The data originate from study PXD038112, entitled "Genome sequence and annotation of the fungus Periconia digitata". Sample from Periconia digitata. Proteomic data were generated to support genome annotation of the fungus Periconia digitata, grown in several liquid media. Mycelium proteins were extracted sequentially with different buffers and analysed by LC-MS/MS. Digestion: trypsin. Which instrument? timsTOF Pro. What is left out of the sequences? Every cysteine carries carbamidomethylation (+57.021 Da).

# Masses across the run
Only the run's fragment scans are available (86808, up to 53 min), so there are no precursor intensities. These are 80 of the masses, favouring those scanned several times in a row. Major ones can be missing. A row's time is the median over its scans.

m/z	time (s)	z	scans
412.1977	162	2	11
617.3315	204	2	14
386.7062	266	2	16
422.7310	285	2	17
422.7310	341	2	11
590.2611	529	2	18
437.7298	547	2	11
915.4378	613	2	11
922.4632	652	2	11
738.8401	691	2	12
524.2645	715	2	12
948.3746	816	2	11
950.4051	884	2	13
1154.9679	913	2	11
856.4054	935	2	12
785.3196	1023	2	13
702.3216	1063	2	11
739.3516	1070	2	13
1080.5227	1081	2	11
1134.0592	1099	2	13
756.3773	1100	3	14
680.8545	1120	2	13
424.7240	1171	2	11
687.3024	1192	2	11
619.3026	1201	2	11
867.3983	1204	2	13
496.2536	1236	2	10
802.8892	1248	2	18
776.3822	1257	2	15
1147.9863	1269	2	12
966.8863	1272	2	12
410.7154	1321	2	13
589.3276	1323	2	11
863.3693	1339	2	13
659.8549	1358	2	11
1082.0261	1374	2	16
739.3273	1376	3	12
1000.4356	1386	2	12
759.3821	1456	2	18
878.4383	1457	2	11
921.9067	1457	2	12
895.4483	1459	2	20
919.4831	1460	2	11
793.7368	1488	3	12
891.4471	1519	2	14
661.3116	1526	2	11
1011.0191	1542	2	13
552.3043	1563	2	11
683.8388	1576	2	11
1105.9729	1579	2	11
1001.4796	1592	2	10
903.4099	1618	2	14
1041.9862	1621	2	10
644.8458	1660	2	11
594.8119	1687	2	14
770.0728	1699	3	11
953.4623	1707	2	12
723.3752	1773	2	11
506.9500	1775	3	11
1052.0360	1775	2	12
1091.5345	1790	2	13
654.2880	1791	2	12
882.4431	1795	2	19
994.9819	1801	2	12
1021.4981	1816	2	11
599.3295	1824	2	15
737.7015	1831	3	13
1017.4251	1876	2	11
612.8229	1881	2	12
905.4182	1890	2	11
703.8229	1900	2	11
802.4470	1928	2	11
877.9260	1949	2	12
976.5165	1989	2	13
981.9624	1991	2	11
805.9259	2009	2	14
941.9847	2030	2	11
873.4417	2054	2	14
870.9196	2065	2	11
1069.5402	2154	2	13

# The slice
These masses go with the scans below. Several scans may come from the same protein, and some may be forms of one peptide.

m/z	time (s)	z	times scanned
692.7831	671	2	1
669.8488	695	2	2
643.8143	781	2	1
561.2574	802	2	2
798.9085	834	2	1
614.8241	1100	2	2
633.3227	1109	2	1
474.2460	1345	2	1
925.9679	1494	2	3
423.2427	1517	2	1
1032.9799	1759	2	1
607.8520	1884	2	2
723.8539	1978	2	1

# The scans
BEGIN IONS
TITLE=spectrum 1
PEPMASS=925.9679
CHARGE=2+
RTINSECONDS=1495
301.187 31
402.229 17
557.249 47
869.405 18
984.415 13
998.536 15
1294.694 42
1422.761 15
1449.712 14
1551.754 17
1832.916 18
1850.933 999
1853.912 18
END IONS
Candidates, best first:
#1 LGEEQPNTDGPVIVTPGK (confidence 90%)
Peak assignments:
- y3, 301.187
- y4, 402.229
- b5, 557.249
- b8, 869.405
- b9, 984.415
- y13, 1294.694
- y14, 1422.761
- b14, 1449.712
- prec, 1850.933

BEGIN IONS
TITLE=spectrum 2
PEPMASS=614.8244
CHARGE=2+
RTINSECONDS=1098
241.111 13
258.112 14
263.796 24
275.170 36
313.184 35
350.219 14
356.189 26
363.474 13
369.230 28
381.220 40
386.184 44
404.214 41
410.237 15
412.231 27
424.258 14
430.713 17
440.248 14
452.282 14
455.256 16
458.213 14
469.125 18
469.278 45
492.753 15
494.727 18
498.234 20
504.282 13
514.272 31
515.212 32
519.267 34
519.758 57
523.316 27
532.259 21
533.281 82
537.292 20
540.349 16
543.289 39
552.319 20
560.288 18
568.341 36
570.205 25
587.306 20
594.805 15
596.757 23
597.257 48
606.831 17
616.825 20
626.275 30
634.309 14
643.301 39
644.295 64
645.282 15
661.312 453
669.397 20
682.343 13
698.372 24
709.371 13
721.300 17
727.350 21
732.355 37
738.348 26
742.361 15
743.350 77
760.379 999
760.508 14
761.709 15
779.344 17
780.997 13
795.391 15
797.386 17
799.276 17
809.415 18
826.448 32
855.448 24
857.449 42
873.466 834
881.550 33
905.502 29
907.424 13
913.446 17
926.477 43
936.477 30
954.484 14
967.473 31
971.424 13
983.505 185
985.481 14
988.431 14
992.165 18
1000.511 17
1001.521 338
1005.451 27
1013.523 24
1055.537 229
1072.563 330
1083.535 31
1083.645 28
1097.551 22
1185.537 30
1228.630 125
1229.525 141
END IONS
Candidates, best first:
#1 GVAQLVEQEQK (confidence 99%)
Peak assignments:
- y2, 275.170
- AQL internal, 313.184
- b4, 356.189
- y3, 404.214
- b5, 469.278
- y8-NH3 2+, 492.753
- a6, 540.349
- b6, 568.341
- y5-H2O, 643.301
- y5-NH3, 644.295
- y5, 661.312
- y6-H2O, 742.361
- y6-NH3, 743.350
- y6, 760.379
- y7-H2O, 855.448
- y7, 873.466
- b9-H2O, 936.477
- b9, 954.484
- y8-H2O, 983.505
- y8, 1001.521
- y9-NH3, 1055.537
- y9, 1072.563

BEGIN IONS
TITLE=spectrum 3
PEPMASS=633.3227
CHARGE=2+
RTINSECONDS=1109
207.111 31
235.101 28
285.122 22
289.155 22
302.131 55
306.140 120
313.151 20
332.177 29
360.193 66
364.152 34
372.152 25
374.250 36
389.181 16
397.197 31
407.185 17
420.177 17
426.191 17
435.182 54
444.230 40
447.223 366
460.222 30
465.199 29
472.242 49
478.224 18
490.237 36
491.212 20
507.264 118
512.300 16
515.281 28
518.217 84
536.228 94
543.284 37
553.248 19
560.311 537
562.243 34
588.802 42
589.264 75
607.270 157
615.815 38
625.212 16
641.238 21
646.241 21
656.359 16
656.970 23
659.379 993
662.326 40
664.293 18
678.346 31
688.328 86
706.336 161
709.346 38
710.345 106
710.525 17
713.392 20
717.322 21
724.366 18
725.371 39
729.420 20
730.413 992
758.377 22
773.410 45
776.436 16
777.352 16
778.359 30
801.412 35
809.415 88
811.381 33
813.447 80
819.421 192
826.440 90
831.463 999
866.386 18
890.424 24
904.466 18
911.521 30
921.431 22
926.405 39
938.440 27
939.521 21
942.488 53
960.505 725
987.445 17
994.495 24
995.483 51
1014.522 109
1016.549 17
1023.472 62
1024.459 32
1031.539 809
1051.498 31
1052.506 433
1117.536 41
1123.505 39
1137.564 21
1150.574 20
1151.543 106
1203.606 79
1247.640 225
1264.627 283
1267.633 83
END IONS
Candidates, best first:
#1 AYAETAVLSANR (confidence 99%)
Peak assignments:
- a2, 207.111
- y2, 289.155
- AET internal, 302.131
- b3, 306.140
- y3, 360.193
- b4, 435.182
- y4, 447.223
- y9-NH3 2+, 472.242
- y10-H2O 2+, 507.264
- b5-H2O, 518.217
- b5, 536.228
- y5-NH3, 543.284
- y5, 560.311
- y11-H2O 2+, 588.802
- b6-H2O, 589.264
- b6, 607.270
- y6, 659.379
- b7-H2O, 688.328
- b7, 706.336
- y7-NH3, 713.392
- y7, 730.413
- b8-H2O, 801.412
- y8-H2O, 813.447
- b8, 819.421
- y8, 831.463
- y9-H2O, 942.488
- y9, 960.505
- y10-NH3, 1014.522
- y10, 1031.539

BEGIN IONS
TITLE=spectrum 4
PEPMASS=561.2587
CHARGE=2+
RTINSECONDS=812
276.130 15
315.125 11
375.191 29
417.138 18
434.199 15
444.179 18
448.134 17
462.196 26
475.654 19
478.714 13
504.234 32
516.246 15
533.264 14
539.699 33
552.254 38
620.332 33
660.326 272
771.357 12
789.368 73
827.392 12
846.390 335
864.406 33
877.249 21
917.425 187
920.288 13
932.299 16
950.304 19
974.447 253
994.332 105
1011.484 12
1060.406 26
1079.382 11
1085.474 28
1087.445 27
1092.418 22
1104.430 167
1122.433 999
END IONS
Candidates, best first:
#1 FGAGEVGEAER (confidence 99%)
Peak assignments:
- b3, 276.130
- GAGE internal, 315.125
- a5, 434.199
- b5, 462.196
- y4, 504.234
- prec-H2O 2+, 552.254
- y6, 660.326
- y7-H2O, 771.357
- y7, 789.368
- y8, 846.390
- y9, 917.425
- y10, 974.447

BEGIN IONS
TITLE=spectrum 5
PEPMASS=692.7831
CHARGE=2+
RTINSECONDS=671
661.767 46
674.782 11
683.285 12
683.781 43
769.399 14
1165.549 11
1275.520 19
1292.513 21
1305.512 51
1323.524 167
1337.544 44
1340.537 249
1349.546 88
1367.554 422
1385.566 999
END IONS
Candidates, best first: unknown

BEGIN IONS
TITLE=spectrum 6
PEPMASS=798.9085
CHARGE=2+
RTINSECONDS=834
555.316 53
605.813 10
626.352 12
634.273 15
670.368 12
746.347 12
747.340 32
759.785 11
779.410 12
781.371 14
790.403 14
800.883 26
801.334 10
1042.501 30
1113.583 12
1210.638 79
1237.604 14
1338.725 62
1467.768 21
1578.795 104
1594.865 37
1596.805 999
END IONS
Candidates, best first:
#1 EEKPDTVTAAPPSVR (confidence 90%)
Peak assignments:
- y5, 555.316
- y12 2+, 605.813
- y6, 626.352
- b7-H2O, 781.371
- prec-NH3 2+, 790.403
- b10, 1042.501
- y11, 1113.583
- y12, 1210.638
- y13, 1338.725
- y14, 1467.768
- prec, 1596.805

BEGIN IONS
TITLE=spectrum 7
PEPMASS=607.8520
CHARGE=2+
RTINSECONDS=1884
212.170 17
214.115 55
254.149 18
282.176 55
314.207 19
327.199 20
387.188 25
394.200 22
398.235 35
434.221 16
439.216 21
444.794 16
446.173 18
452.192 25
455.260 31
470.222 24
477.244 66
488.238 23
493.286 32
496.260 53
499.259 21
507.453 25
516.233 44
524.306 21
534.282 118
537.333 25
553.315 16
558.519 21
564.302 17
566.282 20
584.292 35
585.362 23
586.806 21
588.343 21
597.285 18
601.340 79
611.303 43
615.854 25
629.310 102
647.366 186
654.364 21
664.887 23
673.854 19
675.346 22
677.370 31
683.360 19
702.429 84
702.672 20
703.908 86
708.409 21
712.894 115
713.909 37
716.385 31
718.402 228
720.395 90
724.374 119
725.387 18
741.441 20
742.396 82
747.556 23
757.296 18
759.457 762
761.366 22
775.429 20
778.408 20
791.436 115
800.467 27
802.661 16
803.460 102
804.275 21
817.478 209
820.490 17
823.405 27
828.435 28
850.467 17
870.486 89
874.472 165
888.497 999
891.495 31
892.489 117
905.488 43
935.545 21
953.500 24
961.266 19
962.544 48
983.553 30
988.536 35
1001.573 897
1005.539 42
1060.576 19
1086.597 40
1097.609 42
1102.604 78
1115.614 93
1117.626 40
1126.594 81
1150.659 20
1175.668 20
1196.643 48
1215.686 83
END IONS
Candidates, best first:
#1 VNIEGTDILLK (confidence 99%)
Peak assignments:
- b2, 214.115
- b3, 327.199
- b4-NH3, 439.216
- b6-NH3, 597.285
- y6, 702.429
- y7-H2O, 741.441
- y7, 759.457
- y8-H2O, 870.486
- y8, 888.497
- y9-H2O, 983.553
- y9, 1001.573
- y10-H2O, 1097.609
- y10, 1115.614

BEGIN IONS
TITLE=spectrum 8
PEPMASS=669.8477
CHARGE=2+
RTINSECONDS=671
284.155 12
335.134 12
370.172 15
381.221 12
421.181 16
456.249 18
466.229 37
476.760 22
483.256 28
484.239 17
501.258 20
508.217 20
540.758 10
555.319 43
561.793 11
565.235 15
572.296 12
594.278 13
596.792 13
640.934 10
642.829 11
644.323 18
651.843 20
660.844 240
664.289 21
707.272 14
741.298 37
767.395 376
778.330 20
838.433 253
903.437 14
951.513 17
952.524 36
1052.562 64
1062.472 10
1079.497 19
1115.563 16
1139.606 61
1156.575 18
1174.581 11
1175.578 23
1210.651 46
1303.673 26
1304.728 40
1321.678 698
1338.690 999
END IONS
Candidates, best first:
#1 QASTLAPDHASIK (confidence 99%)
Peak assignments:
- b4-H2O, 370.172
- APDH internal, 421.181
- b5-H2O, 483.256
- b5-NH3, 484.239
- b5, 501.258
- y5, 555.319
- y11-NH3 2+, 561.793
- b6, 572.296
- b12 2+, 596.792
- prec-H2O 2+, 660.844
- y7, 767.395
- y8, 838.433
- y9, 951.513
- y10, 1052.562
- b11-NH3, 1062.472
- b11, 1079.497
- b12-H2O, 1174.581
- prec, 1338.690

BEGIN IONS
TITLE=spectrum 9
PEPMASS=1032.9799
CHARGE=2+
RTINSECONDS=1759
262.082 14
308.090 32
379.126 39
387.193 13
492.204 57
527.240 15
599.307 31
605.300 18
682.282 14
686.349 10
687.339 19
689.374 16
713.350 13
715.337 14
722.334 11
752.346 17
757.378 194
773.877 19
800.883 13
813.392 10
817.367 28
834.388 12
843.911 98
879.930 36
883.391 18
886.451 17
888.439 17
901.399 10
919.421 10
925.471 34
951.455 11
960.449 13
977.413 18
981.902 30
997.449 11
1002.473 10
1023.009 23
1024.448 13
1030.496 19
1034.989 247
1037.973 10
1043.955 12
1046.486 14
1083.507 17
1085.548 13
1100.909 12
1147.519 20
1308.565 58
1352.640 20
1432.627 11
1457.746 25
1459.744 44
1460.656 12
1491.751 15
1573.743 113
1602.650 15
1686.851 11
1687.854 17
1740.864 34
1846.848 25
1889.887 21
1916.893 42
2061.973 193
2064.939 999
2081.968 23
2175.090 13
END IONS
Candidates, best first: not identified

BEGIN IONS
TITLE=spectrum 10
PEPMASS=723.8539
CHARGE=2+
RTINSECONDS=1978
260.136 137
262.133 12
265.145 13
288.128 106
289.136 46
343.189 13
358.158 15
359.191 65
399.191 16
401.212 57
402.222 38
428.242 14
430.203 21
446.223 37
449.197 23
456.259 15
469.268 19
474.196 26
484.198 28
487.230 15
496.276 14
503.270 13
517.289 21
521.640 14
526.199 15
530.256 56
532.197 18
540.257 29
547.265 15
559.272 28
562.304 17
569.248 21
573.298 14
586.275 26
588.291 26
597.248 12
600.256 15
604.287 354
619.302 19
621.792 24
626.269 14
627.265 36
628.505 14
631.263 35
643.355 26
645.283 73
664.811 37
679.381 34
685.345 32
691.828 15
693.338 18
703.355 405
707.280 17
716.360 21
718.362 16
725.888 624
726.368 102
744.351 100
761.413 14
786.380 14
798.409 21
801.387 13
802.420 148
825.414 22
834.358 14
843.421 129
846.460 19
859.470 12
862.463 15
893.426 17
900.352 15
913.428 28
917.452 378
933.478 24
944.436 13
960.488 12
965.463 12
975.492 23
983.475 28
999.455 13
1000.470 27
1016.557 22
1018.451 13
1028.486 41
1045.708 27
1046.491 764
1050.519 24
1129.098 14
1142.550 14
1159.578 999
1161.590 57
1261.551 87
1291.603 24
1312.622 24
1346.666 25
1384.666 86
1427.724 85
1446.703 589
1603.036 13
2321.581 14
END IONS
Candidates, best first:
#1 TWLEDVVGTSPDK (confidence 99%)
Peak assignments:
- a2, 260.136
- y2, 262.133
- b2, 288.128
- LED internal, 358.158
- y3, 359.191
- b3, 401.212
- y4, 446.223
- b4, 530.256
- y5, 547.265
- y6-H2O, 586.275
- y6, 604.287
- b5-H2O, 627.265
- b5, 645.283
- y12-NH3 2+, 664.811
- y7-H2O, 685.345
- y7, 703.355
- a6, 716.360
- b6, 744.351
- y8, 802.420
- b7-H2O, 825.414
- b7, 843.421
- y9, 917.452
- b9-H2O, 983.475
- y10-H2O, 1028.486
- y10, 1046.491
- y11-NH3, 1142.550
- y11, 1159.578
- prec, 1446.703

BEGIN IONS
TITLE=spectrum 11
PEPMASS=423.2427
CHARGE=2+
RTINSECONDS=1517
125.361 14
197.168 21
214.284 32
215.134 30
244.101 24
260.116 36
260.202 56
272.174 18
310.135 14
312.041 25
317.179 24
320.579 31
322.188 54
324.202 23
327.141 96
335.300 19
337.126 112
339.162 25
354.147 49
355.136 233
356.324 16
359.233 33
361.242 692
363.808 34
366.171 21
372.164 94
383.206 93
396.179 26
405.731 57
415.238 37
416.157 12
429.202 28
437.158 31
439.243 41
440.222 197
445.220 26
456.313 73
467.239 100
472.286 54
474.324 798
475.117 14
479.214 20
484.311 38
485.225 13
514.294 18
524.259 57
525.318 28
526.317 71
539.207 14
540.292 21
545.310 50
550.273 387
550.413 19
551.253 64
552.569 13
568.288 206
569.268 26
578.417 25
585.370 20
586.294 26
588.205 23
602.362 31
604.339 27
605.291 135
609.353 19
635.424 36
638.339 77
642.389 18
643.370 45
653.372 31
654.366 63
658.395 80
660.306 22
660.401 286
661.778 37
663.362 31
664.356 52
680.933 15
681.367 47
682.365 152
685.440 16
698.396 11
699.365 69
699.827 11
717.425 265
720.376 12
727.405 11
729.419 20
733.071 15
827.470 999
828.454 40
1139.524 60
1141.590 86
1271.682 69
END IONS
Candidates, best first:
#1 QGWITLK (confidence 99%)
Peak assignments:
- y5-NH3 2+, 322.188
- b3-NH3, 355.136
- y3, 361.242
- b3, 372.164
- y4-H2O, 456.313
- b4-H2O, 467.239
- y4, 474.324
- b5-H2O, 568.288
- b5-NH3, 569.268
- b5, 586.294
- y5-H2O, 642.389
- y5, 660.401
- b6-H2O, 681.367
- y6, 717.425

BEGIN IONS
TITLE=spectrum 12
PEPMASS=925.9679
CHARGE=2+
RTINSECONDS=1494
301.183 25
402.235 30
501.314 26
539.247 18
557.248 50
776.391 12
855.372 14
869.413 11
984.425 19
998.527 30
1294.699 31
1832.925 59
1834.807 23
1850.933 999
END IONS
Same precursor as scan 1 and at about the same time. Shared peaks include scan 1's b5, b8, b9, y3, y4 and y13.
Candidates, best first:
#1 LGEEQPNTDGPVIVTPGK (confidence 90%)
Peak assignments:
- y3, 301.183
- y4, 402.235
- b5-H2O, 539.247
- b5, 557.248
- y15 2+, 776.391
- b8, 869.413
- b9, 984.425
- y13, 1294.699

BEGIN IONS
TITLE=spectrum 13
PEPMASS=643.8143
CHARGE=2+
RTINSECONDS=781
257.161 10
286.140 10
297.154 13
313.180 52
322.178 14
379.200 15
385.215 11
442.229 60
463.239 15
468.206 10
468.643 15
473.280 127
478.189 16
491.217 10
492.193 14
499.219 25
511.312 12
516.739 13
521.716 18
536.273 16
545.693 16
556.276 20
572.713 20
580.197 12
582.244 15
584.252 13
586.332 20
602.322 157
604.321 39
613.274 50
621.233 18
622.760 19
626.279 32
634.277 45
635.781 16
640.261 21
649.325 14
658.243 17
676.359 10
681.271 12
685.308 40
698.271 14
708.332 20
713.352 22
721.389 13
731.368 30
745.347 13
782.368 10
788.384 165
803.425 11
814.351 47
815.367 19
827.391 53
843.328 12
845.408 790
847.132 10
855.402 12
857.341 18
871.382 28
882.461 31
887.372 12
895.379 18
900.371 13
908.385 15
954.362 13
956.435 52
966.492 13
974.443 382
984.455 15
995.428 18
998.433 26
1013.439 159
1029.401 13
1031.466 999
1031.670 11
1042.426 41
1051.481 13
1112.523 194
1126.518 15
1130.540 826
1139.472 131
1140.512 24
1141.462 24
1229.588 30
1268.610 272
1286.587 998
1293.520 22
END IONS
Candidates, best first:
#1 GVVGEGGEEGIQR (confidence 99%)
Peak assignments:
- VGE internal, 286.140
- b4, 313.180
- b5, 442.229
- y4, 473.280
- b7, 556.276
- y5, 602.322
- b8, 685.308
- y6-H2O, 713.352
- y6, 731.368
- y7, 788.384
- b9, 814.351
- y8-H2O, 827.391
- y8, 845.408
- b10, 871.382
- y9-H2O, 956.435
- y9, 974.443
- b11, 984.455
- y10-H2O, 1013.439
- y10, 1031.466
- b12, 1112.523
- y11, 1130.540
- y12, 1229.588

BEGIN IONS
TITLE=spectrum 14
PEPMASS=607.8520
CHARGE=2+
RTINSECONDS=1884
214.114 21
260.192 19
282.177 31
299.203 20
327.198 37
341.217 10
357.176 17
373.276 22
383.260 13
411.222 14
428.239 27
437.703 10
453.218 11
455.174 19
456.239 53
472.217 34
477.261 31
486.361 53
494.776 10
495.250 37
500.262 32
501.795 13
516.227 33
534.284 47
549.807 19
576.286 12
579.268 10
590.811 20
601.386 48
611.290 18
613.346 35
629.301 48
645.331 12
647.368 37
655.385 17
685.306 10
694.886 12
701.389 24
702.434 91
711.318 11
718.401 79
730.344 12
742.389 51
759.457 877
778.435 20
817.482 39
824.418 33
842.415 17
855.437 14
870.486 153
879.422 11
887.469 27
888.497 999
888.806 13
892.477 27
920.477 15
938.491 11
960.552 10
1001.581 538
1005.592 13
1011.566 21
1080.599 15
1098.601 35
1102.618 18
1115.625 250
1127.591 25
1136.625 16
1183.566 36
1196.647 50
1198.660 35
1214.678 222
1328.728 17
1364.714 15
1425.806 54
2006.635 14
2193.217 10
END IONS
The same precursor as scan 7 and at about the same time. Shared peaks include that scan's b2, b3, y6, y7, y8, y9 and y10.
Candidates, best first:
#1 VNIEGTDILLK (confidence 99%)
Peak assignments:
- b2, 214.114
- y2, 260.192
- a3, 299.203
- b3, 327.198
- NIE internal, 357.176
- y3, 373.276
- b4, 456.239
- y4, 486.361
- b5-H2O, 495.250
- y10-NH3 2+, 549.807
- y5, 601.386
- y6, 702.434
- b7-H2O, 711.318
- y7, 759.457
- b8-H2O, 824.418
- b8, 842.415
- y8-H2O, 870.486
- y8, 888.497
- b9-NH3, 938.491
- y9, 1001.581
- y10-NH3, 1098.601
- y10, 1115.625

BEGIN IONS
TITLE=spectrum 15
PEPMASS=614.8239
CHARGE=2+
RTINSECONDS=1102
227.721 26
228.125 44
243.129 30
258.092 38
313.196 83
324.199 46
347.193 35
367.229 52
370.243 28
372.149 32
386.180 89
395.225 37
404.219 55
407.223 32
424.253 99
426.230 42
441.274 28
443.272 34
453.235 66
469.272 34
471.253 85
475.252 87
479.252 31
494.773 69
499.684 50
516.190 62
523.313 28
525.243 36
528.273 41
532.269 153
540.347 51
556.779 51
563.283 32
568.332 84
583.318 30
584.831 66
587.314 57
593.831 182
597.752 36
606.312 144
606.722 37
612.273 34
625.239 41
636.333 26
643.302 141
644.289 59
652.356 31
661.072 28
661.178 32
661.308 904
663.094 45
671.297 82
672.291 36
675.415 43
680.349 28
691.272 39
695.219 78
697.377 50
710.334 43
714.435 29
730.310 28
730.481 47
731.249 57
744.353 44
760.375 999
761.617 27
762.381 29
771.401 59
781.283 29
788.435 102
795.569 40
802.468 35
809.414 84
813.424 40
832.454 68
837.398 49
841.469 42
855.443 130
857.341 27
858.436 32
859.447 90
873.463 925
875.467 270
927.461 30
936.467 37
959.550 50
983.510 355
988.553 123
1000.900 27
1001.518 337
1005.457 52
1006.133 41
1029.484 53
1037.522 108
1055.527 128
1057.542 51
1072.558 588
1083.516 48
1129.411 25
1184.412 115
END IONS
The same precursor as scan 2 and at about the same time. The peaks in common include that scan's b5, b6, y3, y5, y6, y7, y8 and y9.
Candidates, best first:
#1 GVAQLVEQEQK (confidence 99%)
Peak assignments:
- y3, 404.219
- b5, 469.272
- y9-NH3 2+, 528.273
- y4, 532.269
- a6, 540.347
- b6, 568.332
- prec-NH3 2+, 606.312
- y5-H2O, 643.302
- y5-NH3, 644.289
- y5, 661.308
- b7-NH3, 680.349
- b7, 697.377
- y6, 760.375
- y7-H2O, 855.443
- y7, 873.463
- b9-H2O, 936.467
- y8-H2O, 983.510
- y8, 1001.518
- y9-NH3, 1055.527
- y9, 1072.558

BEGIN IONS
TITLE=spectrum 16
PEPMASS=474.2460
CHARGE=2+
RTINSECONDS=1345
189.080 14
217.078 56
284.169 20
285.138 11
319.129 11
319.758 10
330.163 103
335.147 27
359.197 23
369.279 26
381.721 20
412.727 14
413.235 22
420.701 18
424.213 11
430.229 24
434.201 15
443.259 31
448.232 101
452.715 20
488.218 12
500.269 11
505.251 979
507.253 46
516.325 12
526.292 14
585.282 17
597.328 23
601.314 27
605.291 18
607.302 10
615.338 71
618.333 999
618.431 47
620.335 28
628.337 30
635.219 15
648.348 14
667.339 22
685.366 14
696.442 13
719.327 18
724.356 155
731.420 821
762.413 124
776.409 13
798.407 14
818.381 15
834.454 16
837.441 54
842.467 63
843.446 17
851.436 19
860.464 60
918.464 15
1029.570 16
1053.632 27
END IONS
Candidates, best first:
#1 SELLGICR (confidence 99%)
Peak assignments:
- b2, 217.078
- b3, 330.163
- y2, 335.147
- ELLG internal, 413.235
- y3, 448.232
- y4-NH3, 488.218
- b5, 500.269
- y4, 505.251
- y5-NH3, 601.314
- y5, 618.333
- y6, 731.420
- y7-NH3, 843.446
- y7, 860.464

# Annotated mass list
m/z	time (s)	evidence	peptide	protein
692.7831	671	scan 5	not assigned	-
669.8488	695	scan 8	QASTLAPDHASIK	UNC-45/Cro1/She4 central domain-containing protein (A0A9W4U428)
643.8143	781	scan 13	GVVGEGGEEGIQR	UNC-45/Cro1/She4 central domain-containing protein (A0A9W4U428)
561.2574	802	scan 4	FGAGEVGEAER	Major facilitator superfamily (MFS) profile domain-containing protein (A0A9W4URX5)
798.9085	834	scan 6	EEKPDTVTAAPPSVR	Major facilitator superfamily (MFS) profile domain-containing protein (A0A9W4URX5)
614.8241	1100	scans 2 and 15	GVAQLVEQEQK	Sterol-4-alpha-carboxylate 3-dehydrogenase ERG26, decarboxylating (A0A9W4UA30)
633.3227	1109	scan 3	AYAETAVLSANR	Sterol-4-alpha-carboxylate 3-dehydrogenase ERG26, decarboxylating (A0A9W4UA30)
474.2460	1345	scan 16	SELLGICR	UNC-45/Cro1/She4 central domain-containing protein (A0A9W4U428)
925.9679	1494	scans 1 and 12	LGEEQPNTDGPVIVTPGK	UNC-45/Cro1/She4 central domain-containing protein (A0A9W4U428)
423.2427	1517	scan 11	QGWITLK	UNC-45/Cro1/She4 central domain-containing protein (A0A9W4U428)
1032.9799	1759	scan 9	not assigned	-
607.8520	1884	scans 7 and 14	VNIEGTDILLK	Sterol-4-alpha-carboxylate 3-dehydrogenase ERG26, decarboxylating (A0A9W4UA30)
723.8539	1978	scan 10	TWLEDVVGTSPDK	UNC-45/Cro1/She4 central domain-containing protein (A0A9W4U428)

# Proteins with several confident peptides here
- Scans 1, 8, 10, 11, 12, 13 and 16: 6 peptides of UNC-45/Cro1/She4 central domain-containing protein (PDIGIT_LOCUS1005, A0A9W4U428). These scans cover residues 35-54, 60-67, 345-357, 370-387 and 769-781 of its 817 residues.
- Scans 2, 3, 7, 14 and 15: 3 peptides of Sterol-4-alpha-carboxylate 3-dehydrogenase ERG26, decarboxylating (PDIGIT_LOCUS4618, A0A9W4UA30). These scans cover residues 99-109, 159-170 and 354-364 of its 867 residues.
- Scans 4 and 6: 2 peptides of Major facilitator superfamily (MFS) profile domain-containing protein (PDIGIT_LOCUS13918, A0A9W4URX5). These scans cover residues 4-18 and 480-490 of its 508 residues.